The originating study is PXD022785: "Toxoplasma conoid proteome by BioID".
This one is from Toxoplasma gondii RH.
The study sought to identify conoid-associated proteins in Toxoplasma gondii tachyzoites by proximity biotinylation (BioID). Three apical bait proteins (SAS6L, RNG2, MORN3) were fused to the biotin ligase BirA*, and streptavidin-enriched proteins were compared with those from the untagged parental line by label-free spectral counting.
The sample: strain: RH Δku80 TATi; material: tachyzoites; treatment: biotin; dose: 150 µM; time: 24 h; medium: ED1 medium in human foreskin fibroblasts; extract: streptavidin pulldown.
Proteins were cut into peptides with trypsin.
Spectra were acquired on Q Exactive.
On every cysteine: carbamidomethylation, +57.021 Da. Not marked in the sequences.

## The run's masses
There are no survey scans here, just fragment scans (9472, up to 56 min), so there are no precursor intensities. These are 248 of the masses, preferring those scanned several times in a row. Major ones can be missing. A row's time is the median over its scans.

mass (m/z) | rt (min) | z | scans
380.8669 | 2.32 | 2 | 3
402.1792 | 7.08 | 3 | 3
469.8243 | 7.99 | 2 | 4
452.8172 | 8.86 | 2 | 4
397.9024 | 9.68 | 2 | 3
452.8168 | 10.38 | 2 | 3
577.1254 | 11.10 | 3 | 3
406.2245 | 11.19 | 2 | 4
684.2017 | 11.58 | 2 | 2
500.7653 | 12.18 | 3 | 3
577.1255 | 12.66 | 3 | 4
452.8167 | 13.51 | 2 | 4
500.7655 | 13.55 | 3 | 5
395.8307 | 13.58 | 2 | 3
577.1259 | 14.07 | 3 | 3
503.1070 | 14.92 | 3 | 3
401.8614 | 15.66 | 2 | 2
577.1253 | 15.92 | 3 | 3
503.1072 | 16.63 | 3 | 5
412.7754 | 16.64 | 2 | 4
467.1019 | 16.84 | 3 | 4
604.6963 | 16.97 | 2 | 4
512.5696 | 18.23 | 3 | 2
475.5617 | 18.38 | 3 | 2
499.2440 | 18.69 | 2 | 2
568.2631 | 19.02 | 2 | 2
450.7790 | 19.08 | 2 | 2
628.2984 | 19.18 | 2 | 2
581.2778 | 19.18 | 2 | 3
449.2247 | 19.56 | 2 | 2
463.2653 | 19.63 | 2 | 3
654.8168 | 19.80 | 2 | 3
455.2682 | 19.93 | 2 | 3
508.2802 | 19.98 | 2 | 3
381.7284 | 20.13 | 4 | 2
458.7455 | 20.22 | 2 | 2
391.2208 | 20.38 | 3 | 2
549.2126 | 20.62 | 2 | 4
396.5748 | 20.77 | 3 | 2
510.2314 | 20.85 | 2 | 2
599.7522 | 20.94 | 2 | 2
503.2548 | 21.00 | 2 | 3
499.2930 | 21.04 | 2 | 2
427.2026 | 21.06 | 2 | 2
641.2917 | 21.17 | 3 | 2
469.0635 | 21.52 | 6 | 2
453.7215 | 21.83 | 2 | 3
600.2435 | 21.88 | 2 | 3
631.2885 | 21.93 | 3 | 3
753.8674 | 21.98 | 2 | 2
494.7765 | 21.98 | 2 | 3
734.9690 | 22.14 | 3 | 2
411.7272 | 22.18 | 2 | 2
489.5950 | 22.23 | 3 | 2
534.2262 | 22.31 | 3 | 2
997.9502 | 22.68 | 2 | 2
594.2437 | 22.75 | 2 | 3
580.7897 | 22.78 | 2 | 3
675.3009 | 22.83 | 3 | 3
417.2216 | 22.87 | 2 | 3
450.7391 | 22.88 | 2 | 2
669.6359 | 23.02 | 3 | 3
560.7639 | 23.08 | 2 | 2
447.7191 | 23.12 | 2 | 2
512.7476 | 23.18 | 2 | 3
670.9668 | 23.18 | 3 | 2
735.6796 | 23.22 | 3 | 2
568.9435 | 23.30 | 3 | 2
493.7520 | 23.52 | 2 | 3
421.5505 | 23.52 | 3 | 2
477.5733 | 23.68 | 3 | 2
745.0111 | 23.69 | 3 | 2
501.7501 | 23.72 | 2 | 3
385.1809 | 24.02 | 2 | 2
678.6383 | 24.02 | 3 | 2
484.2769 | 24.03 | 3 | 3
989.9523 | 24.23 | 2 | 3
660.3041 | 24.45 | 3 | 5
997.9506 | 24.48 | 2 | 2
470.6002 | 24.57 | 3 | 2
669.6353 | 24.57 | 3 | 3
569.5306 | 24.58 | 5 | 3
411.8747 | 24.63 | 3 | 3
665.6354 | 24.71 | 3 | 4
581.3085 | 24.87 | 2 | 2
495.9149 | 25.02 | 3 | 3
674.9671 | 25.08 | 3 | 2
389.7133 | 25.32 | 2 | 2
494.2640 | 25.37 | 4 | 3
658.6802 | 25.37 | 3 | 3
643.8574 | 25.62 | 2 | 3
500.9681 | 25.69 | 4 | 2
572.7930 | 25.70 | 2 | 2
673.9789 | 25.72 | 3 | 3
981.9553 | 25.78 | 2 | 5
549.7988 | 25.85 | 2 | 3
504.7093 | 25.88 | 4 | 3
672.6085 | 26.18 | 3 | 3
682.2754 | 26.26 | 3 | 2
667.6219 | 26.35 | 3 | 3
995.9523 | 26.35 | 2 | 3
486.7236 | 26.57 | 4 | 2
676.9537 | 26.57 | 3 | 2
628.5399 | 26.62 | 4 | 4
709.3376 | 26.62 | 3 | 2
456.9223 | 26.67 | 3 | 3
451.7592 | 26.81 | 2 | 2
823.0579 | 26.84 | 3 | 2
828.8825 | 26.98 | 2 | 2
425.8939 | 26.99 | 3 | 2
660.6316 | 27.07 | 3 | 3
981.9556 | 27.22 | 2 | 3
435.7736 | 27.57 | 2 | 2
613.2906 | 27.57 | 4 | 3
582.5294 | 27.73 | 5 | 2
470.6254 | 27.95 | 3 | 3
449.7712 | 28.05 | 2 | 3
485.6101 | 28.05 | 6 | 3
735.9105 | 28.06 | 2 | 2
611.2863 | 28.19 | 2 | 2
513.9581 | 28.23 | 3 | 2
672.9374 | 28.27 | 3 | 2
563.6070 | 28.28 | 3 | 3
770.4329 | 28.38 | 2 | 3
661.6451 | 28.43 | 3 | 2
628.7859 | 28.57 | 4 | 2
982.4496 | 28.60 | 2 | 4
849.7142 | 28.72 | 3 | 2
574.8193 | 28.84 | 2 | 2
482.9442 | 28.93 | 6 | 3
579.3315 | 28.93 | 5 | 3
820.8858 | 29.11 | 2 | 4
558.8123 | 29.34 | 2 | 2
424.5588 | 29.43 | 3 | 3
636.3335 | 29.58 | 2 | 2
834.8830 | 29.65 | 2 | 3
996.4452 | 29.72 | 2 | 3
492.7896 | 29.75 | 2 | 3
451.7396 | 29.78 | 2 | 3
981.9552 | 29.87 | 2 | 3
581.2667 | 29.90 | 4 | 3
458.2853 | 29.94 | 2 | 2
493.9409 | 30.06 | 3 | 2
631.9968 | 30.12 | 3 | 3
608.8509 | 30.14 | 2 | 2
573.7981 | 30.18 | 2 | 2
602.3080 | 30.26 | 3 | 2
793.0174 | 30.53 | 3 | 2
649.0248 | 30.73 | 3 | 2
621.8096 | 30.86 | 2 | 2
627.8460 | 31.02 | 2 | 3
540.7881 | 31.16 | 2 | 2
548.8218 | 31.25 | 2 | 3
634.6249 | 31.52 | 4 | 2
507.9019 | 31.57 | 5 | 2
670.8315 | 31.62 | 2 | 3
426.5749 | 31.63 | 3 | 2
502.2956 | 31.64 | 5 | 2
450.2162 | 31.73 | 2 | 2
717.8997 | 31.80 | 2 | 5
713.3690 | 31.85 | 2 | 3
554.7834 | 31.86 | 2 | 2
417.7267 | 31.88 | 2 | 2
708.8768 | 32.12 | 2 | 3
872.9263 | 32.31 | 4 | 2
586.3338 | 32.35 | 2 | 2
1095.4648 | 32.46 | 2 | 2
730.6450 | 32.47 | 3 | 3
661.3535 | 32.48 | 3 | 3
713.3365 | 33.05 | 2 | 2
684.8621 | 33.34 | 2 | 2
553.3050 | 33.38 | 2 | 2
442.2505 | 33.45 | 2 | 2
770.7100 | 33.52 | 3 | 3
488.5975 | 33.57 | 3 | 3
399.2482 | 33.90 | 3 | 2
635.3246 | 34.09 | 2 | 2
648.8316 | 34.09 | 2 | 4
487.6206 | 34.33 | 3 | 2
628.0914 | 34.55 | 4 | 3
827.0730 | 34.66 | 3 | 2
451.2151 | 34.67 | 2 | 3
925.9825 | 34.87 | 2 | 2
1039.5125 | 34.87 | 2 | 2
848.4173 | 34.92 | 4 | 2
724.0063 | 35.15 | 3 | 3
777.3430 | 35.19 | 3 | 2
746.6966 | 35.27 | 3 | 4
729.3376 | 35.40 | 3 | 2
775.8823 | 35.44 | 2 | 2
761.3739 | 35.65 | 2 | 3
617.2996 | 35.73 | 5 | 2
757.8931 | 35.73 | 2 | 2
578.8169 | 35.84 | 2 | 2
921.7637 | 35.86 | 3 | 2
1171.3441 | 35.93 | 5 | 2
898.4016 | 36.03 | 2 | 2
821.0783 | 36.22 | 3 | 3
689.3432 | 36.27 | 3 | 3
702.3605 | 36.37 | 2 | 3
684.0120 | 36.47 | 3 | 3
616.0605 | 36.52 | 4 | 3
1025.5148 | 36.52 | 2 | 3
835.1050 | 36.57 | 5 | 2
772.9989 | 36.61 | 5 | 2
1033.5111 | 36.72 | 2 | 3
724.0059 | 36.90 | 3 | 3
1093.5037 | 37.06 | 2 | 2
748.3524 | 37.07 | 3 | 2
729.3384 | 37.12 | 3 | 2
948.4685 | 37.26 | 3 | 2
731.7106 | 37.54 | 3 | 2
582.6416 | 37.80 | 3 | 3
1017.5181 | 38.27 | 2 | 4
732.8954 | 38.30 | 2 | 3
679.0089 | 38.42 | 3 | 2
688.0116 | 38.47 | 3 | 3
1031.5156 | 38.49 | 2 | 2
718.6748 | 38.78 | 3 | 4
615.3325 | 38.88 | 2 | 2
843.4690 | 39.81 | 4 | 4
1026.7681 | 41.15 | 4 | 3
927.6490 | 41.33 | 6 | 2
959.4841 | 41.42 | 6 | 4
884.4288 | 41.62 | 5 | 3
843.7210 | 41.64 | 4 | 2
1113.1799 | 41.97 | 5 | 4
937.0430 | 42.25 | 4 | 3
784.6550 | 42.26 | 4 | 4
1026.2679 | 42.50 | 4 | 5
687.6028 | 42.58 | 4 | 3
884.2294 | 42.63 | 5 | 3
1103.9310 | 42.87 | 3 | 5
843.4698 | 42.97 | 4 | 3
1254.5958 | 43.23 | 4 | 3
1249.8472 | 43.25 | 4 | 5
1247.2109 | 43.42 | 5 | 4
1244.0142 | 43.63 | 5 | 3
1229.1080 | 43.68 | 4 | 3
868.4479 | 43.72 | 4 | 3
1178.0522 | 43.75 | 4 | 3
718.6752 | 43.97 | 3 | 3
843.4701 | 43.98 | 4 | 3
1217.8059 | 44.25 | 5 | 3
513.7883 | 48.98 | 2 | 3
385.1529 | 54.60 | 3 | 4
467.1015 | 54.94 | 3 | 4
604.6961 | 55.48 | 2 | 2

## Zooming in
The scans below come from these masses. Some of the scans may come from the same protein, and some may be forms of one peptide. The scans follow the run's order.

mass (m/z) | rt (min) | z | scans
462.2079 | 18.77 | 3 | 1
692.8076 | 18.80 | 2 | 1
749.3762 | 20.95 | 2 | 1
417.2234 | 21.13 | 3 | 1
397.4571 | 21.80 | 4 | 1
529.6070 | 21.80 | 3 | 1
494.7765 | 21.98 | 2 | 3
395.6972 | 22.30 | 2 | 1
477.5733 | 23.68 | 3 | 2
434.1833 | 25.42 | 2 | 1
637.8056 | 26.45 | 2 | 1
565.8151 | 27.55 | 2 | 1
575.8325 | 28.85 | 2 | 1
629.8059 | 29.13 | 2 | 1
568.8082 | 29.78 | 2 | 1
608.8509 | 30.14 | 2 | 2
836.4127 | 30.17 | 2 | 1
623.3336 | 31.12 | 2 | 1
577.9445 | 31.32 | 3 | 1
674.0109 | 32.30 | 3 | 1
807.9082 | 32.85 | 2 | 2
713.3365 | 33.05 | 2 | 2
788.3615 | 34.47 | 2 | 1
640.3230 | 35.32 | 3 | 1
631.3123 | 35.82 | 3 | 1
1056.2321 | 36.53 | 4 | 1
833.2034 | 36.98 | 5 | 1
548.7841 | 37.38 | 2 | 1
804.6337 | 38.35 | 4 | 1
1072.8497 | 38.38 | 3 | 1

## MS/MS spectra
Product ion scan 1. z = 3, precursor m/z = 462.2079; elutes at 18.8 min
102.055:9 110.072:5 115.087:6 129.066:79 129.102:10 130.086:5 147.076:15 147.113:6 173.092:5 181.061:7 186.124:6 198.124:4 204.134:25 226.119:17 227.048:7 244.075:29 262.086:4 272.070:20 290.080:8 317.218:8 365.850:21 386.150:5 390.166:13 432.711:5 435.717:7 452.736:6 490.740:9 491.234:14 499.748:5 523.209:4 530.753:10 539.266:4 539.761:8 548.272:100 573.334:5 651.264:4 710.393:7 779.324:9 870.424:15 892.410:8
Proposed peptides: {"ECPQCHQQIGK": "99%"}
Fragment matches: 548.27 [y9++] | 204.13 [y2] | 365.85 [y9+++] | 272.07 [b2-H2O] | 226.12 [internal PQ] | 870.42 [y7] | 491.23 [y8-NH3++] | 129.10 [y1-H2O] | 102.06 [a1] | 779.32 [internal PQCHQQ] | 290.08 [b2] | 317.22 [y3] | 539.76 [y9-NH3++] | 435.72 [y7++] | 710.39 [y6] | 147.11 [y1] | 186.12 [y2-H2O] | 386.15 [internal CPQ] | 110.07 [imm(H)] | 573.33 [y5] | 499.75 [y8++] | 130.09 [y1-NH3] | 198.12 [internal PQ-CO] | 262.09 [a2] | 523.21 [internal PQCH] | 651.26 [internal PQCHQ]

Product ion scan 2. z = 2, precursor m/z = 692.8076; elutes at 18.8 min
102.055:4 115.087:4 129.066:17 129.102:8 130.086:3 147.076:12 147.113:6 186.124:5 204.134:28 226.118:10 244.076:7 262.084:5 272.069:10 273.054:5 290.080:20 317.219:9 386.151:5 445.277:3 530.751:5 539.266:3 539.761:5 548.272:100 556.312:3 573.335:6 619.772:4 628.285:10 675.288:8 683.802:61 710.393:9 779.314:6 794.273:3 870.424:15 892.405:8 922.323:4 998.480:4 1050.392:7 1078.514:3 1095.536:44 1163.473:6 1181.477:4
Same neutral mass as scan 1, at another charge and at about the same time. Recurring here: scan 1's b2, y1, y2, y3, y5, y6, y7 and y9++.
Proposed peptides: {"ECPQCHQQIGK": "99%"}
Fragment matches: 548.27 [y9++] | 683.80 [parent-H2O++] | 1095.54 [y9] | 204.13 [y2] | 290.08 [b2] | 870.42 [y7] | 226.12 [internal PQ] | 628.29 [y10++] | 272.07 [b2-H2O] | 710.39 [y6] | 317.22 [y3] | 129.10 [y1-H2O] | 1050.39 [b8-H2O] | 573.34 [y5] | 147.11 [y1] | 1163.47 [b9-H2O] | 262.08 [a2] | 386.15 [internal CPQ] | 186.12 [y2-H2O] | 539.76 [y9-NH3++] | 102.06 [a1] | 1181.48 [b9] | 619.77 [y10-NH3++] | 922.32 [b7-H2O] | 998.48 [y8] | 445.28 [y4] | 130.09 [y1-NH3] | 1078.51 [y9-NH3] | 556.31 [y5-NH3] | 794.27 [b6-H2O]

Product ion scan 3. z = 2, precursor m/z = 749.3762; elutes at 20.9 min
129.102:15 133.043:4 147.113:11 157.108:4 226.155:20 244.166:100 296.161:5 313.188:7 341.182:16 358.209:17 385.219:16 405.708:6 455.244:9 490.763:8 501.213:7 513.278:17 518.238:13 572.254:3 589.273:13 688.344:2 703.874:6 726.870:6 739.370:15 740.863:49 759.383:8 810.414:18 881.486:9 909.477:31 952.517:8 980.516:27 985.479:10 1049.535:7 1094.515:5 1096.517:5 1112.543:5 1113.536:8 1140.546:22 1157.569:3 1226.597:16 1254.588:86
Proposed peptides: {"RVEQPEAVACNPK": "99%"}
Fragment matches: 244.17 [y2] | 1254.59 [b11] | 740.86 [parent-NH3++] | 909.48 [b8] | 980.52 [b9] | 1140.55 [b10] | 226.16 [y2-H2O] | 810.41 [b7] | 513.28 [b4] | 358.21 [y3] | 385.22 [b3] | 1226.60 [a11] | 341.18 [y3-NH3] | 739.37 [b6] | 129.10 [y1-H2O] | 589.27 [y5] | 518.24 [y4] | 147.11 [y1] | 985.48 [y9] | 881.49 [a8] | 455.24 [b8++] | 952.52 [a9] | 759.38 [y7] | 490.76 [b9++] | 1113.54 [y10] | 501.21 [y4-NH3] | 405.71 [b7++] | 1096.52 [y10-NH3] | 133.04 [imm(C(cam))] | 572.25 [y5-NH3] | 688.34 [y6]

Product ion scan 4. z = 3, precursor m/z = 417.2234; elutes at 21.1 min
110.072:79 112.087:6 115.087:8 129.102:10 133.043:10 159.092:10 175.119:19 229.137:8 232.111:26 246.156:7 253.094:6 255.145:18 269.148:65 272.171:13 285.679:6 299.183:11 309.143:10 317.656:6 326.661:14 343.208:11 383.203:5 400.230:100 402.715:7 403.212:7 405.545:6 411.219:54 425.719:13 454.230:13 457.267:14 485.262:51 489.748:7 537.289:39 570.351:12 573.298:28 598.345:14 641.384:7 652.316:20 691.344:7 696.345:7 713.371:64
Proposed peptides: {"RAAWIDHGAPR": "99%"}
Fragment matches: 400.23 [y4] | 110.07 [imm(H)] | 269.15 [y5++] | 713.37 [b6] | 411.22 [parent-H2O+++] | 485.26 [b4] | 537.29 [y5] | 652.32 [y6] | 175.12 [y1] | 255.15 [y2-NH3] | 326.66 [y6++] | 457.27 [a4] | 598.35 [b5] | 272.17 [y2] | 454.23 [b8++] | 425.72 [b7++] | 570.35 [a5] | 343.21 [y3] | 299.18 [b3] | 159.09 [imm(W)] | 696.35 [b6-NH3] | 489.75 [b9++] | 253.09 [internal DH] | 317.66 [y6-H2O++] | 112.09 [imm(R-NH3)] | 383.20 [y7++]

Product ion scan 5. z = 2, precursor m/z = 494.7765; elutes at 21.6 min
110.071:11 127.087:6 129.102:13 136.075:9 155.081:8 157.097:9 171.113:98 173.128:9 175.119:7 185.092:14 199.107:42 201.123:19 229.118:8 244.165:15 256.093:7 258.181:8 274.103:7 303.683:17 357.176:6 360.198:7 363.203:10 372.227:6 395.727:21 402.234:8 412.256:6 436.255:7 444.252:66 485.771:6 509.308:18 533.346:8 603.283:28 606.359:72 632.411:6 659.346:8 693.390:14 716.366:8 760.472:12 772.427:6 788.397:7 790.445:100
Proposed peptides: {"TPPSPPPAPK": "99%"}
Fragment matches: 790.45 [y8] | 171.11 [a2] | 606.36 [y6] | 444.25 [y9++] | 199.11 [b2] | 395.73 [y8++] | 509.31 [y5] | 303.68 [y6++] | 244.17 [y2] | 693.39 [y7] | 185.09 [internal PS] | 129.10 [y1-H2O] | 363.20 [internal PPPA] | 157.10 [internal PS-CO] | 772.43 [y8-H2O] | 485.77 [parent-H2O++] | 412.26 [y4]

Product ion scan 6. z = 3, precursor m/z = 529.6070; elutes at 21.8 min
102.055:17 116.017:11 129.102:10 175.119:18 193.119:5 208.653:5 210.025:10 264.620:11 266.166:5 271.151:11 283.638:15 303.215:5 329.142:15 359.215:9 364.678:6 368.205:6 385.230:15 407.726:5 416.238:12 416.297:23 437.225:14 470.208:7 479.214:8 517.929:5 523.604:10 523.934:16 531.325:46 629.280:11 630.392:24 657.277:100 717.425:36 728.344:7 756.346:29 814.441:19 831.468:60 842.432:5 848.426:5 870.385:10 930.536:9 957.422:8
Proposed peptides: {"RGGPCEVNSVDLKR": "99%"}
Fragment matches: 657.28 [b6] | 831.47 [y7] | 531.33 [y4] | 717.43 [y6] | 756.35 [b7] | 630.39 [y5] | 416.30 [y3] | 814.44 [y7-NH3] | 175.12 [y1] | 102.06 [imm(E)] | 523.93 [parent-NH3+++] | 329.14 [b6++] | 416.24 [y7++] | 629.28 [a6] | 271.15 [b3] | 264.62 [b5++] | 870.39 [b8] | 523.60 [parent-H2O+++] | 930.54 [y8] | 359.22 [y6++] | 479.21 [b9++] | 957.42 [b9] | 470.21 [b9-H2O++] | 368.21 [b4] | 303.22 [y2] | 266.17 [y4++] | 407.73 [y7-NH3++] | 208.65 [y3++]

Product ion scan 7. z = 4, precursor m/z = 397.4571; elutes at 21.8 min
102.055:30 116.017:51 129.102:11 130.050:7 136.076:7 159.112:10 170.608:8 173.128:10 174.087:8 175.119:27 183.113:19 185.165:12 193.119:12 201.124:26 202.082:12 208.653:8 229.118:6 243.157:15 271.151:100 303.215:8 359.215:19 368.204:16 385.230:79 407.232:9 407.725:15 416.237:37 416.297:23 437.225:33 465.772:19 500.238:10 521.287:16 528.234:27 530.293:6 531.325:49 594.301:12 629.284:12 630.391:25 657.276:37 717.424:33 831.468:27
The same neutral mass as scan 6, at another charge and at about the same time. The peaks in common include scan 6's y3, y3++, y4, y5, y6, y6++, y7 and y7++.
Proposed peptides: {"RGGPCEVNSVDLKR": "99%"}
Fragment matches: 271.15 [b3] | 531.33 [y4] | 657.28 [b6] | 416.24 [y7++] | 717.42 [y6] | 102.06 [imm(E)] | 175.12 [y1] | 528.23 [b5] | 831.47 [y7] | 201.12 [internal EV-CO] | 630.39 [y5] | 416.30 [y3] | 465.77 [y8++] | 359.22 [y6++] | 368.20 [b4] | 521.29 [y9-H2O++] | 407.73 [y7-NH3++] | 243.16 [a3] | 202.08 [internal NS] | 629.28 [a6] | 500.24 [a5] | 407.23 [y7-H2O++] | 174.09 [internal NS-CO] | 208.65 [y3++] | 303.22 [y2] | 530.29 [y9++] | 229.12 [internal EV]

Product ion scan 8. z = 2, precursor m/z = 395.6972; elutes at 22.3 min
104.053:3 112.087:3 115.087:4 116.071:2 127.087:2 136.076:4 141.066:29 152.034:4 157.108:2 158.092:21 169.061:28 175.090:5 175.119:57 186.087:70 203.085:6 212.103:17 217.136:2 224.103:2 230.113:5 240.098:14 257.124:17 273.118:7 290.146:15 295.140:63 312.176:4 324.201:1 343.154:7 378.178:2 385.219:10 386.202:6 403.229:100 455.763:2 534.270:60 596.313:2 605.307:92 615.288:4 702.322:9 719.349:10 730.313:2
Proposed peptides: {"ANAMLDR": "99%"}
Fragment matches: 403.23 [y3] | 605.31 [y5] | 186.09 [b2] | 534.27 [y4] | 175.12 [y1] | 169.06 [b2-NH3] | 158.09 [a2] | 257.12 [b3] | 290.15 [y2] | 240.10 [b3-NH3] | 385.22 [y3-H2O] | 719.35 [y6] | 702.32 [y6-NH3] | 273.12 [y2-NH3] | 386.20 [y3-NH3] | 203.09 [internal AM] | 175.09 [internal AM-CO] | 112.09 [imm(R-NH3)] | 104.05 [imm(M)] | 157.11 [y1-H2O]

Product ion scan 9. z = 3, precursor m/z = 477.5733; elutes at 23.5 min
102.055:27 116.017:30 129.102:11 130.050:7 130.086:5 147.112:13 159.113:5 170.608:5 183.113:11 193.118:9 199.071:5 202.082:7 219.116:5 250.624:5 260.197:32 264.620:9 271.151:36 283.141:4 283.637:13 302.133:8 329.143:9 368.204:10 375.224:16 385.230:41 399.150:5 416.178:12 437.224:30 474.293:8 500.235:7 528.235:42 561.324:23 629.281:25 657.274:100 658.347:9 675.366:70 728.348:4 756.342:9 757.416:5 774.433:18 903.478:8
Against scan 6, the neutral mass is about 156.10 Da lighter. The peaks in common include that scan's b3, b4, b5++, b6, b6++ and b7. Shifted by that mass: that scan's y2 to 147.11 (y1 here), y3 to 260.20 (y2 here), y4 to 375.22 (y3 here), y5 to 474.29 (y4 here), y6 to 561.32 (y5 here).
Proposed peptides: {"RGGPCEVNSVDLK": "99%"}
Fragment matches: 657.27 [b6] | 675.37 [y6] | 528.24 [b5] | 271.15 [b3] | 260.20 [y2] | 102.06 [imm(E)] | 629.28 [a6] | 561.32 [y5] | 774.43 [y7] | 375.22 [y3] | 147.11 [y1] | 416.18 [internal NSVD] | 129.10 [y1-H2O] | 368.20 [b4] | 264.62 [b5++] | 329.14 [b6++] | 756.34 [b7] | 474.29 [y4] | 302.13 [internal SVD] | 903.48 [y8] | 202.08 [internal NS] | 130.09 [y1-NH3] | 728.35 [a7]

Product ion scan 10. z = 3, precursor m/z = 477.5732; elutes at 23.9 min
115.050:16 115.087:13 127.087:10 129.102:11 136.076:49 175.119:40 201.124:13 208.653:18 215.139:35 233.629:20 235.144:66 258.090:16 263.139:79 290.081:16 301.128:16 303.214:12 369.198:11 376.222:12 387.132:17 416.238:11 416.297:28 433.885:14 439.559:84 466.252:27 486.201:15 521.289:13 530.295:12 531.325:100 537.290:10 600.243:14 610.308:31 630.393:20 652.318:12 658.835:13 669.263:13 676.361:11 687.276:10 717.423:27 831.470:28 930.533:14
Relative to scan 6, this peptide measures about 156.10 Da lighter. Recurring here: that scan's y3, y3++, y4, y5, y6, y7, y7++ and y8. Moved by the same mass: that scan's b3 to 115.05 (b2 here), b7 to 600.24 (b6 here).
Proposed peptides: {"GGPCEVNSVDLKR": "99%"}
Fragment matches: 531.33 [y4] | 439.56 [y11+++] | 175.12 [y1] | 610.31 [y10++] | 416.30 [y3] | 831.47 [y7] | 717.42 [y6] | 630.39 [y5] | 208.65 [y3++] | 387.13 [internal PCE] | 258.09 [internal PC] | 290.08 [internal CE] | 115.05 [b2] | 486.20 [internal PCEV] | 600.24 [b6] | 930.53 [y8] | 658.84 [y11++] | 521.29 [y9-H2O++] | 303.21 [y2] | 530.30 [y9++] | 416.24 [y7++] | 687.28 [internal PCEVNS]
Further peaks fit a co-eluting peptide: YHYTVIDAPGHR/3 at m/z 476.91, with 301.13 [b2] | 369.20 [y3] | 466.25 [y4] | 537.29 [y5] | 652.32 [y6]

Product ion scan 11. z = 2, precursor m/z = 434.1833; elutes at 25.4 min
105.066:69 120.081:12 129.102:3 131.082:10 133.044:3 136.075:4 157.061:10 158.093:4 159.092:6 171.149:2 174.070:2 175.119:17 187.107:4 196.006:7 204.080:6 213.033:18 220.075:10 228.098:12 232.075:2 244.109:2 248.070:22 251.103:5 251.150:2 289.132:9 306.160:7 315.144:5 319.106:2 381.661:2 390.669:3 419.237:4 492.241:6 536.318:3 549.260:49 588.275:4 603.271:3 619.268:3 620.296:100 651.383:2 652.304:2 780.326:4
Proposed peptides: {"SCAGWMR": "99%"}
Fragment matches: 620.30 [y5] | 549.26 [y4] | 248.07 [b2] | 175.12 [y1] | 220.08 [a2] | 289.13 [y2-NH3] | 306.16 [y2] | 159.09 [imm(W)] | 204.08 [internal CA-CO] | 492.24 [y3] | 315.14 [internal AGW] | 780.33 [y6] | 158.09 [y1-NH3] | 133.04 [imm(C(cam))] | 603.27 [y5-NH3] | 390.67 [y6++] | 244.11 [internal GW] | 319.11 [b3] | 232.08 [internal CA]

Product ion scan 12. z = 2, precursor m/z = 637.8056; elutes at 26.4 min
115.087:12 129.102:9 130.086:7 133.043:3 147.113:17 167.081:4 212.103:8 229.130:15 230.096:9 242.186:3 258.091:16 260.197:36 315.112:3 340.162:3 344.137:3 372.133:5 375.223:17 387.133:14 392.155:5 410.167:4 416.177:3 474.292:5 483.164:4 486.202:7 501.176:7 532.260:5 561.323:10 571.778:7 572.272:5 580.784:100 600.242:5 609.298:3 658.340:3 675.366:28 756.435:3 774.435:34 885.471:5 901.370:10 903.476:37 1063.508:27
Compared with scan 10, the neutral mass is about 156.10 Da lighter. Recurring here: that scan's b6. Shifted by that mass: scan 10's y2 to 147.11 (y1 here), y3 to 260.20 (y2 here), y4 to 375.22 (y3 here), y5 to 474.29 (y4 here), y6 to 561.32 (y5 here).
Proposed peptides: {"GGPCEVNSVDLK": "99%"}
Fragment matches: 580.78 [y10++] | 903.48 [y8] | 260.20 [y2] | 774.44 [y7] | 675.37 [y6] | 1063.51 [y9] | 375.22 [y3] | 147.11 [y1] | 258.09 [internal PC] | 387.13 [internal PCE] | 561.32 [y5] | 129.10 [y1-H2O] | 230.10 [internal PC-CO] | 212.10 [b3] | 571.78 [y10-H2O++] | 501.18 [b5] | 130.09 [y1-NH3] | 486.20 [internal PCEV] | 372.13 [b4] | 600.24 [b6] | 474.29 [y4] | 532.26 [y9++] | 572.27 [y10-NH3++] | 885.47 [y8-H2O] | 483.16 [b5-H2O] | 344.14 [a4] | 609.30 [y11++] | 416.18 [internal NSVD] | 242.19 [y2-H2O] | 658.34 [y6-NH3] | 315.11 [internal GPC] | 133.04 [imm(C(cam))]

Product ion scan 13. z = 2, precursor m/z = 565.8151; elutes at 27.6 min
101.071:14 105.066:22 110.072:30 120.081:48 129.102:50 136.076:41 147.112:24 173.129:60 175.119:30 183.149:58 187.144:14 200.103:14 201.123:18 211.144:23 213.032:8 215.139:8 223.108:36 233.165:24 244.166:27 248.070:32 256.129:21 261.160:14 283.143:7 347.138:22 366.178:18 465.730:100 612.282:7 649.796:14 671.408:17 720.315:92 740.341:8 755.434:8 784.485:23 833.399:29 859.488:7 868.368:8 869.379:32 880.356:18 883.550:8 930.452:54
Proposed peptides: {"SCVLVQTVPK": "90%"}
Fragment matches: 129.10 [y1-H2O] | 248.07 [b2] | 244.17 [y2] | 147.11 [y1] | 784.49 [y7] | 347.14 [b3] | 671.41 [y6] | 101.07 [imm(Q)] | 883.55 [y8]

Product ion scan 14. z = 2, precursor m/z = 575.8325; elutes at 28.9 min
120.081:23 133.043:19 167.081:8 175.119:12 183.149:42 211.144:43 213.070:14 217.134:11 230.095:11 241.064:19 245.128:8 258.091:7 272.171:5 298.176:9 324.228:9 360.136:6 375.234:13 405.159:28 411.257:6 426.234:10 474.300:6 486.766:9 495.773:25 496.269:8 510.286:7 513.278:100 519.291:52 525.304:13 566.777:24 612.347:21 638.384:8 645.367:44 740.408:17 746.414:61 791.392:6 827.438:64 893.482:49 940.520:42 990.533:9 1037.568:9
Proposed peptides: {"LPLSQVPGSPR": "99%"}
Fragment matches: 513.28 [y5] | 827.44 [y8] | 519.29 [y10++] | 211.14 [b2] | 940.52 [y9] | 183.15 [a2] | 612.35 [y6] | 740.41 [y7] | 525.30 [internal PLSQV] | 175.12 [y1] | 426.23 [internal PLSQ] | 298.18 [internal PLS] | 324.23 [b3] | 1037.57 [y10] | 638.38 [b6] | 510.29 [y10-H2O++] | 411.26 [b4] | 272.17 [y2]
Further peaks fit a co-eluting peptide: CPFTGNVSIR/2 at m/z 575.79, with 258.09 [b2] | 375.23 [y3] | 405.16 [b3] | 474.30 [y4] | 645.37 [y6] | 746.41 [y7] | 893.48 [y8] | 990.53 [y9]

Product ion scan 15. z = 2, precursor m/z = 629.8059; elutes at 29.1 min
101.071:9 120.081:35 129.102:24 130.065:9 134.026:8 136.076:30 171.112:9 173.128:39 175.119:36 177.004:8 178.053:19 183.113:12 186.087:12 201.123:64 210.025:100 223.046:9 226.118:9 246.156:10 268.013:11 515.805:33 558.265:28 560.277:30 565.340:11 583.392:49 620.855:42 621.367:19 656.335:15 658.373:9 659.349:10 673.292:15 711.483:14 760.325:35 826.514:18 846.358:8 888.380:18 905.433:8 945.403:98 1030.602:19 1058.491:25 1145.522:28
Proposed peptides: {"ISIGQSDYGYR": "99%"}
Fragment matches: 945.40 [y8] | 201.12 [b2] | 173.13 [a2] | 175.12 [y1] | 760.33 [y6] | 136.08 [imm(Y)] | 558.27 [y4] | 1145.52 [y10] | 1058.49 [y9] | 888.38 [y7] | 673.29 [y5] | 183.11 [b2-H2O] | 186.09 [internal GQ] | 171.11 [internal IG] | 101.07 [imm(Q)]
Further peaks fit a co-eluting peptide: EVGFDKPVVLR/2 at m/z 629.86, with 583.39 [y5] | 711.48 [y6] | 826.51 [y7] | 1030.60 [y9]

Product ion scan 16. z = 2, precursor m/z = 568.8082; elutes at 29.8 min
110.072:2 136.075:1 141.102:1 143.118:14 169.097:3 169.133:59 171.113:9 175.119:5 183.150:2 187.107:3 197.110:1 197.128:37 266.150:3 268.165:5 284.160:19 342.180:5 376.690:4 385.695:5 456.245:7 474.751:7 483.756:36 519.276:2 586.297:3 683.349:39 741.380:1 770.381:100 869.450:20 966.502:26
Proposed peptides: {"VAPVSPTFYR": "99%"}
Fragment matches: 770.38 [y6] | 169.13 [internal PV-CO] | 683.35 [y5] | 197.13 [internal PV] | 483.76 [y8++] | 966.50 [y8] | 869.45 [y7] | 284.16 [internal PVS] | 143.12 [a2] | 171.11 [b2] | 474.75 [y8-H2O++] | 268.17 [b3] | 175.12 [y1] | 342.18 [y5++] | 385.70 [y6++] | 376.69 [y6-H2O++] | 187.11 [internal VS] | 169.10 [internal AP] | 586.30 [y4] | 266.15 [internal PVS-H2O] | 519.28 [y9++] | 141.10 [internal AP-CO] | 136.08 [imm(Y)]

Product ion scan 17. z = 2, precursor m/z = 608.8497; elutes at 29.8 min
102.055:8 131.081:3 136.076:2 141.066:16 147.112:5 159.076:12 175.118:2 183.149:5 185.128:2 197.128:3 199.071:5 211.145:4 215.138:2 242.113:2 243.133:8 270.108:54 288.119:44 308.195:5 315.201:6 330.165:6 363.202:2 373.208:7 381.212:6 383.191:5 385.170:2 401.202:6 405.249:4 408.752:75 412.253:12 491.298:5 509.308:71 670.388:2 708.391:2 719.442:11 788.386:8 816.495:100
Proposed peptides: {"ASELPPIPPPAK": "99%"}
Fragment matches: 816.50 [y8] | 408.75 [y8++] | 509.31 [y5] | 270.11 [b3-H2O] | 288.12 [b3] | 141.07 [b2-H2O] | 412.25 [y4] | 159.08 [b2] | 719.44 [y7] | 102.06 [imm(E)] | 243.13 [internal EL] | 373.21 [a4] | 330.17 [internal SEL] | 401.20 [b4] | 315.20 [y3] | 383.19 [b4-H2O] | 308.20 [internal LPP] | 147.11 [y1] | 183.15 [internal LP-CO] | 211.15 [internal LP] | 405.25 [internal PPIP] | 131.08 [a2] | 215.14 [internal EL-CO] | 708.39 [b7] | 363.20 [internal PPPA]

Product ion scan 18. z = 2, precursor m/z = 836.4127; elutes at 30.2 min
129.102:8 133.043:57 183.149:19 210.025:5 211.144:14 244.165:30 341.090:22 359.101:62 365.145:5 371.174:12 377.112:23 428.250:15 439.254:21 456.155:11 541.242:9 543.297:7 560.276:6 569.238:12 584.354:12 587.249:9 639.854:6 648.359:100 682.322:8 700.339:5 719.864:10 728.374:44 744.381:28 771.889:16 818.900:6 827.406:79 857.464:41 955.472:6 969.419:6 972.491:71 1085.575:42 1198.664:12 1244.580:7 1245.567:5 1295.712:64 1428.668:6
Proposed peptides: {"ESCPLLDICRPSPK": "99%"}
Fragment matches: 648.36 [y11++] | 827.41 [parent-H2O++] | 972.49 [y8] | 1295.71 [y11] | 359.10 [b3-H2O] | 133.04 [imm(C(cam))] | 728.37 [y12++] | 1085.58 [y9] | 857.46 [y7] | 244.17 [y2] | 744.38 [y6] | 377.11 [b3] | 439.25 [internal PLLD] | 183.15 [internal PL-CO] | 771.89 [y13++] | 428.25 [y4] | 211.14 [internal PL] | 569.24 [b5-H2O] | 584.35 [y5] | 1198.66 [y10] | 371.17 [internal CPL] | 456.16 [b4-H2O] | 719.86 [y12-NH3++] | 587.25 [b5] | 129.10 [y1-H2O] | 682.32 [b6-H2O] | 1244.58 [b10] | 543.30 [y9++] | 1428.67 [b12] | 955.47 [y8-NH3] | 700.34 [b6]

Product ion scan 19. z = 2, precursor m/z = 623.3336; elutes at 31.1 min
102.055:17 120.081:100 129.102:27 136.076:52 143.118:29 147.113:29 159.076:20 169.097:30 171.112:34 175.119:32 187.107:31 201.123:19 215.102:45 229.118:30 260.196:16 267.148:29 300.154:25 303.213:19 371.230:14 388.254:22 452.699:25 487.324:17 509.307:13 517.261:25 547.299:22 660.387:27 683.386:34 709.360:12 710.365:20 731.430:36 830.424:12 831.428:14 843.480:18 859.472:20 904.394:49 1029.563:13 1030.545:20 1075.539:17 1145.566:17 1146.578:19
Proposed peptides: {"VASEQALMQLR": "99%"}
Fragment matches: 731.43 [y6] | 171.11 [b2] | 175.12 [y1] | 143.12 [a2] | 660.39 [y5] | 547.30 [y4] | 859.47 [y7] | 1146.58 [y10] | 1075.54 [y9] | 102.06 [imm(E)]

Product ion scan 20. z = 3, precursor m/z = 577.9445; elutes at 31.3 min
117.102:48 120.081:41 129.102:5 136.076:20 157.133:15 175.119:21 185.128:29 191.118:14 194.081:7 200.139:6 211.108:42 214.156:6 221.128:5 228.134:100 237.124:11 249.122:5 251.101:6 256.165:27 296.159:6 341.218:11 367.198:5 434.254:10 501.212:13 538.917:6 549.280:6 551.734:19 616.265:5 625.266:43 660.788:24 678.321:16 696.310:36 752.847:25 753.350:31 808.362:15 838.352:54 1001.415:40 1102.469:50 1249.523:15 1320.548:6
Proposed peptides: {"VQLAAFTYCEDMKR": "99%"}
Fragment matches: 228.13 [b2] | 838.35 [y6] | 1102.47 [y8] | 625.27 [y9++] | 211.11 [b2-NH3] | 120.08 [imm(F)] | 1001.42 [y7] | 696.31 [y11++] | 753.35 [y12++ iso1] | 185.13 [internal LA] | 256.17 [internal LAA] | 752.85 [y12++] | 660.79 [y10++] | 175.12 [y1] | 136.08 [imm(Y)] | 551.73 [y8++] | 678.32 [y5] | 157.13 [internal LA-CO] | 808.36 [y13-NH3++] | 1249.52 [y9] | 501.21 [y7++] | 341.22 [b3] | 434.25 [y3] | 200.14 [a2] | 549.28 [y4] | 616.27 [y9-H2O++] | 221.13 [internal FT-CO] | 249.12 [internal FT]

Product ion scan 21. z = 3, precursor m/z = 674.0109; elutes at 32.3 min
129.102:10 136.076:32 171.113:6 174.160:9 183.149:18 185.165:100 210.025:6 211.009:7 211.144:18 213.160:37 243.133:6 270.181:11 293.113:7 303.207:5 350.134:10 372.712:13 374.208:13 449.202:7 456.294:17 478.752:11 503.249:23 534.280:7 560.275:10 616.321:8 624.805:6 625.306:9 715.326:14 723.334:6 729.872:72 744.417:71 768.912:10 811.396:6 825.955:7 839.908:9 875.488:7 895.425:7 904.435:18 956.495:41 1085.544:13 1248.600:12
Proposed peptides: {"VIEGYPLYEPDPALCRK": "99%"}
Fragment matches: 185.17 [a2] | 729.87 [y12++] | 744.42 [y6] | 956.50 [y8] | 213.16 [b2] | 136.08 [imm(Y)] | 503.25 [internal PLYE] | 211.14 [internal PL] | 183.15 [internal PL-CO] | 904.44 [y15++] | 715.33 [internal PLYEPD] | 372.71 [y6++] | 374.21 [internal YPL] | 1085.54 [y9] | 1248.60 [y10] | 478.75 [y8++] | 129.10 [y1-H2O] | 350.13 [internal EGY] | 560.28 [y14+++] | 625.31 [y10++ iso1] | 839.91 [y14++] | 293.11 [internal YE] | 895.43 [y15-H2O++] | 624.81 [y10++] | 243.13 [internal IE]

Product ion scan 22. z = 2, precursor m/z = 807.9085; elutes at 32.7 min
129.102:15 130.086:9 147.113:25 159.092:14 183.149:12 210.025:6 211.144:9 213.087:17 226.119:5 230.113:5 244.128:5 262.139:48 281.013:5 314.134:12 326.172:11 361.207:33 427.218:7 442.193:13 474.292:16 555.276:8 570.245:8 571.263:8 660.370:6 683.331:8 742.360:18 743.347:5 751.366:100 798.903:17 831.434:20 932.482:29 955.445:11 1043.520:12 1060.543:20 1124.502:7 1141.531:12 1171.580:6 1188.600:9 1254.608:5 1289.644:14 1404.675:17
Proposed peptides: {"IPDTQQTGNWLVDK": "99%"}
Fragment matches: 751.37 [y13++] | 262.14 [y2] | 361.21 [y3] | 932.48 [y8] | 147.11 [y1] | 831.43 [y7] | 1060.54 [y9] | 742.36 [y13-H2O++] | 213.09 [internal PD] | 798.90 [parent-H2O++] | 1404.68 [y12] | 474.29 [y4] | 129.10 [y1-H2O] | 1289.64 [y11] | 159.09 [imm(W)] | 442.19 [internal PDTQ] | 314.13 [internal PDT] | 1141.53 [b10] | 183.15 [a2] | 1043.52 [y9-NH3] | 326.17 [b3] | 955.45 [b9] | 130.09 [y1-NH3] | 211.14 [b2] | 1188.60 [y10] | 683.33 [b6] | 555.28 [b5] | 1124.50 [b10-NH3] | 427.22 [b4] | 660.37 [y5] | 1171.58 [y10-NH3] | 230.11 [internal TQ] | 1254.61 [b11] | 244.13 [y2-H2O]

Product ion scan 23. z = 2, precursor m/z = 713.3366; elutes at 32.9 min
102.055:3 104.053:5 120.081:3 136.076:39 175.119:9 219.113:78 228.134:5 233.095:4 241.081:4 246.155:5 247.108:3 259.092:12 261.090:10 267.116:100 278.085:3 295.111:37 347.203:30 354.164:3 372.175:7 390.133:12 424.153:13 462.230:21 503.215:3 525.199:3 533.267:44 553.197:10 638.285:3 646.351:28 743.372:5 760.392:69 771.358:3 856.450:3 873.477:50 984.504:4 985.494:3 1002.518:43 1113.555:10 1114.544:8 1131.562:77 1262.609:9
Proposed peptides: {"YMEELNLADTAR": "99%"}
Fragment matches: 267.12 [a2] | 1131.56 [y10] | 760.39 [y7] | 873.48 [y8] | 533.27 [y5] | 1002.52 [y9] | 136.08 [imm(Y)] | 295.11 [b2] | 347.20 [y3] | 646.35 [y6] | 462.23 [y4] | 424.15 [b3] | 390.13 [internal MEE] | 259.09 [internal EE] | 553.20 [b4] | 1113.56 [y10-H2O] | 261.09 [internal ME] | 175.12 [y1] | 1262.61 [y11] | 1114.54 [y10-NH3] | 372.18 [internal EEL] | 743.37 [y7-NH3] | 104.05 [imm(M)] | 228.13 [internal LN] | 246.16 [y2] | 241.08 [internal EE-H2O] | 233.10 [internal ME-CO] | 984.50 [y9-H2O] | 525.20 [a4] | 503.22 [internal MEEL] | 985.49 [y9-NH3] | 354.16 [internal EEL-H2O] | 102.06 [imm(E)] | 856.45 [y8-NH3]

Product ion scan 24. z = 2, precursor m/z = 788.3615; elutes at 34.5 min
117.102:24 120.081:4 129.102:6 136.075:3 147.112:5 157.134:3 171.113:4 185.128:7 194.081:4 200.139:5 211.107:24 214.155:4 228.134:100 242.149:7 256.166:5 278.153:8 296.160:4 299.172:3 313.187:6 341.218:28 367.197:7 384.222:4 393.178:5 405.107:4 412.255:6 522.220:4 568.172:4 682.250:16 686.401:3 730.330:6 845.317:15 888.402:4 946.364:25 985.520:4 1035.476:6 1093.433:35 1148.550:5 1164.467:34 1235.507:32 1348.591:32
Against scan 20, the neutral mass is about 156.10 Da lighter. Shared peaks include scan 20's b2 and b3. Moved by the same mass: that scan's y3 to 278.15 (y2 here), y4 to 393.18 (y3 here), y5 to 522.22 (y4 here), y6 to 682.25 (y5 here), y7 to 845.32 (y6 here).
Proposed peptides: {"VQLAAFTYCEDMK": "99%"}
Fragment matches: 228.13 [b2] | 1093.43 [y8] | 1164.47 [y9] | 1235.51 [y10] | 1348.59 [y11] | 341.22 [b3] | 946.36 [y7] | 211.11 [b2-NH3] | 682.25 [y5] | 845.32 [y6] | 278.15 [y2] | 242.15 [internal QL] | 185.13 [internal LA] | 412.26 [b4] | 313.19 [internal QLA] | 129.10 [y1-H2O] | 256.17 [internal LAA] | 147.11 [y1] | 393.18 [y3] | 200.14 [a2] | 384.22 [internal QLAA] | 522.22 [y4] | 120.08 [imm(F)] | 568.17 [internal YCED] | 405.11 [internal CED] | 214.16 [internal QL-CO] | 136.08 [imm(Y)] | 157.13 [internal LA-CO]

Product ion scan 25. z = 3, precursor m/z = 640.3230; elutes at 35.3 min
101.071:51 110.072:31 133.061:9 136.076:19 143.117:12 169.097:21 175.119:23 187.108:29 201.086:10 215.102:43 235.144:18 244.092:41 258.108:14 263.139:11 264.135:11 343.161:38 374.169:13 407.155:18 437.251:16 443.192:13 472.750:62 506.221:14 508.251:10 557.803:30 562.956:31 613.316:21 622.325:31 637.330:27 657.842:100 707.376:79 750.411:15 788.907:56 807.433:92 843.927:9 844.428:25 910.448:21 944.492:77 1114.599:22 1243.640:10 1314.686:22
Proposed peptides: {"VDQYVAEGIHGLAEYVR": "90%"}
Fragment matches: 657.84 [y12++] | 807.43 [y7] | 707.38 [y13++] | 944.49 [y8] | 472.75 [y8++] | 788.91 [y14++] | 101.07 [imm(Q)] | 215.10 [b2] | 244.09 [internal DQ] | 343.16 [b3] | 622.33 [y11++] | 110.07 [imm(H)] | 557.80 [y10++] | 187.11 [a2] | 637.33 [y5] | 844.43 [y15-NH3++] | 175.12 [y1] | 1114.60 [y10] | 1314.69 [y12] | 613.32 [y11-H2O++] | 910.45 [y16++] | 136.08 [imm(Y)] | 235.14 [internal YV-CO] | 407.16 [internal DQY] | 437.25 [y3] | 750.41 [y6] | 258.11 [internal AEG] | 506.22 [b4] | 263.14 [internal YV] | 1243.64 [y11] | 201.09 [internal AE] | 843.93 [y15-H2O++]

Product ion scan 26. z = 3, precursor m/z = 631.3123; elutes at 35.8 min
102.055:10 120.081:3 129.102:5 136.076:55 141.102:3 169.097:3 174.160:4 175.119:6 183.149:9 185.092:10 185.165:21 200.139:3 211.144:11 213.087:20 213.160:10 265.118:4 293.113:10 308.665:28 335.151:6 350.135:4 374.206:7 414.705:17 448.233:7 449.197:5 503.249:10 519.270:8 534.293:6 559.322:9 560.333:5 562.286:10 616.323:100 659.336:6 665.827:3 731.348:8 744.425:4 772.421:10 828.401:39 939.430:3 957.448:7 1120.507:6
Compared with scan 21, this peptide measures about 128.10 Da lighter. The peaks in common include scan 21's b2. Moved by the same mass, divided by the ion's charge: that scan's y6 to 616.32 (y5 here), y6++ to 308.67 (y5++ here), y8 to 828.40 (y7 here), y8++ to 414.71 (y7++ here), y9 to 957.45 (y8 here).
Proposed peptides: {"VIEGYPLYEPDPALCR": "99%"}
Fragment matches: 616.32 [y5] | 136.08 [imm(Y)] | 828.40 [y7] | 308.67 [y5++] | 185.17 [a2] | 213.09 [internal PD] | 414.71 [y7++] | 211.14 [internal PL] | 185.09 [internal PD-CO] | 503.25 [internal PLYE] | 293.11 [internal YE] | 213.16 [b2] | 562.29 [b5] | 772.42 [b7] | 102.06 [imm(E)] | 183.15 [internal PL-CO] | 519.27 [y4] | 731.35 [y6] | 448.23 [y3] | 374.21 [internal YPL] | 957.45 [y8] | 175.12 [y1] | 659.34 [b6] | 534.29 [a5] | 335.15 [y2] | 1120.51 [y9] | 350.14 [internal EGY] | 744.43 [a7] | 265.12 [internal YE-CO] | 665.83 [y11++] | 939.43 [y8-H2O] | 141.10 [internal PA-CO] | 169.10 [internal PA]

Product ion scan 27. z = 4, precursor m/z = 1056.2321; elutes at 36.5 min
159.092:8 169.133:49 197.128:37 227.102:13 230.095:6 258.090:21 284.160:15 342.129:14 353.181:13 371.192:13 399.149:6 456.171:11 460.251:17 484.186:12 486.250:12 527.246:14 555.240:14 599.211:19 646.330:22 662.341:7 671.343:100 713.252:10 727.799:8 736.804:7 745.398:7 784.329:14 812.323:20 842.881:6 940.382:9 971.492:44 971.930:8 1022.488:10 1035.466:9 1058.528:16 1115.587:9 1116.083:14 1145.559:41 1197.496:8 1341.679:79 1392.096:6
Proposed peptides: {"ISAPHCPNCGYNTLVWAGAPCPEDGGVPVSSPEVWGANAK": "90%"}
Fragment matches: 671.34 [y13++] | 1341.68 [y13] | 169.13 [internal VP-CO] | 971.49 [y9] | 1145.56 [y11] | 197.13 [internal VP] | 646.33 [y6] | 258.09 [internal CP] | 599.21 [internal PCPED] | 460.25 [y5] | 1058.53 [y10] | 284.16 [internal PVS] | 555.24 [internal PEDGGV] | 342.13 [internal PED] | 227.10 [internal PE] | 371.19 [internal PVSS] | 486.25 [y9++] | 484.19 [internal PCPE] | 456.17 [internal PEDGG] | 1035.47 [b19++] | 727.80 [b13-H2O++] | 159.09 [imm(W)] | 745.40 [y7] | 736.80 [b13++] | 662.34 [y13-H2O++] | 230.10 [internal CP-CO] | 399.15 [internal PEDG] | 842.88 [b15++]

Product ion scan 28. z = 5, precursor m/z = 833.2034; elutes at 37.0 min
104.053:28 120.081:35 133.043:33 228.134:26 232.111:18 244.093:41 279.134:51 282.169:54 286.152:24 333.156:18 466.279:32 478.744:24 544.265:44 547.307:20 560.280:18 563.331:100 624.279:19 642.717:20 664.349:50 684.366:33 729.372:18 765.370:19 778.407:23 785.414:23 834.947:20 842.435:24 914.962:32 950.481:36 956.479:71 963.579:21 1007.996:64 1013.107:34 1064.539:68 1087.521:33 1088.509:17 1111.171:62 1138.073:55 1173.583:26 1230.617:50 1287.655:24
Proposed peptides: {"ERPTSLTGNMCVDQLNAFLDACLVEPHKMEAAPPPPR": "99%"}
Fragment matches: 563.33 [y5] | 956.48 [b9] | 1064.54 [y19++] | 1008.00 [y18++] | 1138.07 [y20++] | 282.17 [y5++] | 664.35 [y12++] | 544.27 [b10++] | 244.09 [internal DQ] | 950.48 [y17++] | 120.08 [imm(F)] | 684.37 [b6] | 133.04 [imm(C(cam))] | 1087.52 [b10] | 914.96 [y16++] | 466.28 [y4] | 104.05 [imm(M)] | 228.13 [internal LN] | 1173.58 [y21++] | 842.44 [b8] | 478.74 [b9++] | 286.15 [b2] | 778.41 [y14++] | 785.41 [b7] | 834.95 [y15++] | 624.28 [b11++] | 333.16 [internal NAF]

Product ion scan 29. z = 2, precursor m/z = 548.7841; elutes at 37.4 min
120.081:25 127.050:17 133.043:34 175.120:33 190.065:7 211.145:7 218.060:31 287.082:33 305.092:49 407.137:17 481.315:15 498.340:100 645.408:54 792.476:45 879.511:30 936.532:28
Proposed peptides: {"CGSFFPLIR": "99%"}
Fragment matches: 498.34 [y4] | 645.41 [y5] | 305.09 [b3] | 792.48 [y6] | 133.04 [a1] | 287.08 [b3-H2O] | 175.12 [y1] | 218.06 [b2] | 879.51 [y7] | 936.53 [y8] | 120.08 [imm(F)] | 481.32 [y4-NH3] | 190.07 [a2] | 211.15 [internal PL]

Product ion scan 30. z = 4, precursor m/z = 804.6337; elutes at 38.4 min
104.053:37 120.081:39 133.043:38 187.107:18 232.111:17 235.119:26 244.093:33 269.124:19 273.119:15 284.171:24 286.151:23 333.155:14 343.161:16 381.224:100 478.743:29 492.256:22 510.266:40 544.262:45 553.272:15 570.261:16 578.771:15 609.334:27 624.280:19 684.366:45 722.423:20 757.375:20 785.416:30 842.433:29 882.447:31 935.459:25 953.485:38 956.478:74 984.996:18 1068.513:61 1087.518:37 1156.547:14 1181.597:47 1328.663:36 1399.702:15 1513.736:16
Relative to scan 28, the neutral mass is about 946.47 Da lighter. The peaks in common include that scan's b6, b7, b8, b9, b9++, b10, b10++ and b11++.
Proposed peptides: {"ERPTSLTGNMCVDQLNAFLDACLVEPHK": "98%"}
Fragment matches: 381.22 [y3] | 956.48 [b9] | 1068.51 [y9] | 1181.60 [y10] | 544.26 [b10++] | 684.37 [b6] | 510.27 [y4] | 120.08 [imm(F)] | 953.49 [y8] | 133.04 [imm(C(cam))] | 1087.52 [b10] | 104.05 [imm(M)] | 1328.66 [y11] | 244.09 [internal DQ] | 882.45 [y7] | 785.42 [b7] | 842.43 [b8] | 478.74 [b9++] | 609.33 [y5] | 235.12 [internal PH] | 935.46 [y16++] | 284.17 [y2] | 286.15 [b2] | 492.26 [y4-H2O] | 757.38 [y13++] | 722.42 [y6] | 269.12 [b2-NH3] | 624.28 [b11++] | 985.00 [y17++] | 1513.74 [y13] | 343.16 [internal VDQ] | 1399.70 [y12] | 553.27 [b5-H2O] | 273.12 [internal TGN] | 333.16 [internal NAF]

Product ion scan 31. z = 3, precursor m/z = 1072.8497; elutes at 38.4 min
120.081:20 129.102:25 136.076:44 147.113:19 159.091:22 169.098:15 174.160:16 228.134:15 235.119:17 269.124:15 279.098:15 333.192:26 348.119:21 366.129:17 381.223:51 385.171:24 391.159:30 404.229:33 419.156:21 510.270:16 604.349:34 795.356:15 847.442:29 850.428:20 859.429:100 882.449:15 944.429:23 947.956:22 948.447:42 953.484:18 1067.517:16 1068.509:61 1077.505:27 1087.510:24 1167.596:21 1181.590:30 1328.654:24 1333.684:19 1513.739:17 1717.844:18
Proposed peptides: {"ERPTSLTGNMCVDQLNAFLDACLVEPHK picked at isotope +1": "90%"}
Fragment matches: 1068.51 [y9] | 381.22 [y3] | 1181.59 [y10] | 129.10 [y1-H2O] | 1087.51 [b10] | 1328.65 [y11] | 944.43 [b17++] | 120.08 [imm(F)] | 147.11 [y1] | 953.48 [y8] | 1513.74 [y13] | 510.27 [y4] | 882.45 [y7] | 795.36 [b14++] | 269.12 [b2-NH3]

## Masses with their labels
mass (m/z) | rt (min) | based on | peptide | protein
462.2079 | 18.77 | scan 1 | ECPQCHQQIGK | Uncharacterized protein (A0A7J6K186)
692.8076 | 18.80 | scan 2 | ECPQCHQQIGK | Uncharacterized protein (A0A7J6K186)
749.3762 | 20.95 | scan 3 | RVEQPEAVACNPK | Uncharacterized protein (A0A7J6K186)
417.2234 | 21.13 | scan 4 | RAAWIDHGAPR | Uncharacterized protein (A0A7J6K186)
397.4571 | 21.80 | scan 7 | RGGPCEVNSVDLKR | Uncharacterized protein (A0A7J6K186)
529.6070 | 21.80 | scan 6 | RGGPCEVNSVDLKR | Uncharacterized protein (A0A7J6K186)
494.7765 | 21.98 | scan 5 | TPPSPPPAPK | Uncharacterized protein (A0A7J6K186)
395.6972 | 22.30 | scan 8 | ANAMLDR | Uncharacterized protein (A0A7J6K186)
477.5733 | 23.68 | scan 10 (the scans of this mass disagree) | GGPCEVNSVDLKR | Uncharacterized protein (A0A7J6K186)
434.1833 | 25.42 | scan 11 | SCAGWMR | Uncharacterized protein (A0A7J6K186)
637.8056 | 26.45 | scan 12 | GGPCEVNSVDLK | Uncharacterized protein (A0A7J6K186)
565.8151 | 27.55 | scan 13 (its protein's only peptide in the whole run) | SCVLVQTVPK | ubiquitinyl hydrolase 1 (B9PHR9) (rests on one peptide)
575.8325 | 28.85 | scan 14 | LPLSQVPGSPR | Uncharacterized protein (A0A7J6K186)
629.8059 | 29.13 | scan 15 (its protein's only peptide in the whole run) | ISIGQSDYGYR | Uncharacterized protein (A0A125YPA0) (rests on one peptide)
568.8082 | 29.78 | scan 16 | VAPVSPTFYR | Uncharacterized protein (A0A7J6K186)
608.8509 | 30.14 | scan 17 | ASELPPIPPPAK | Uncharacterized protein (A0A7J6K186)
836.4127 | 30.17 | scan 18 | ESCPLLDICRPSPK | Uncharacterized protein (A0A7J6K186)
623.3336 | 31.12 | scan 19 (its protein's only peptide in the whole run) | VASEQALMQLR | GYF domain-containing protein (B9QRA2) (rests on one peptide)
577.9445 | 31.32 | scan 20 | VQLAAFTYCEDMKR | Uncharacterized protein (A0A7J6K186)
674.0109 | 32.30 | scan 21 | VIEGYPLYEPDPALCRK | Uncharacterized protein (A0A7J6K186)
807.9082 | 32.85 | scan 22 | IPDTQQTGNWLVDK | Uncharacterized protein (A0A7J6K186)
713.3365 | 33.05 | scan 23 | YMEELNLADTAR | Uncharacterized protein (A0A7J6K186)
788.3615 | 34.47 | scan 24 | VQLAAFTYCEDMK | Uncharacterized protein (A0A7J6K186)
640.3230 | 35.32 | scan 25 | VDQYVAEGIHGLAEYVR | Uncharacterized protein (A0A7J6K186)
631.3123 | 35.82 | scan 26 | VIEGYPLYEPDPALCR | Uncharacterized protein (A0A7J6K186)
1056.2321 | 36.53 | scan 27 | ISAPHCPNCGYNTLVWAGAPCPEDGGVPVSSPEVWGANAK | Uncharacterized protein (A0A7J6K186)
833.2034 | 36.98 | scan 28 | ERPTSLTGNMCVDQLNAFLDACLVEPHKMEAAPPPPR | Uncharacterized protein (A0A7J6K186)
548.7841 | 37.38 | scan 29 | CGSFFPLIR | Uncharacterized protein (A0A7J6K186)
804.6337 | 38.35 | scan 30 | ERPTSLTGNMCVDQLNAFLDACLVEPHK | Uncharacterized protein (A0A7J6K186)
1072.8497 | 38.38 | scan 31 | ERPTSLTGNMCVDQLNAFLDACLVEPHK picked at isotope +1 | Uncharacterized protein (A0A7J6K186)

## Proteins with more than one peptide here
- Scans 1, 2, 3, 4, 5, 6, 7, 8, 9, 10, 11, 12, 14, 16, 17, 18, 20, 21, 22, 23, 24, 25, 26, 27, 28, 29, 30 and 31: 25 peptides of Uncharacterized protein (TGRH88_042110, A0A7J6K186). These scans cover residues 242-253, 271-281, 289-297, 302-315, 320-333, 361-400, 442-458, 460-466, 471-545, 551-560, 576-612 and 681-714 of its 720 residues.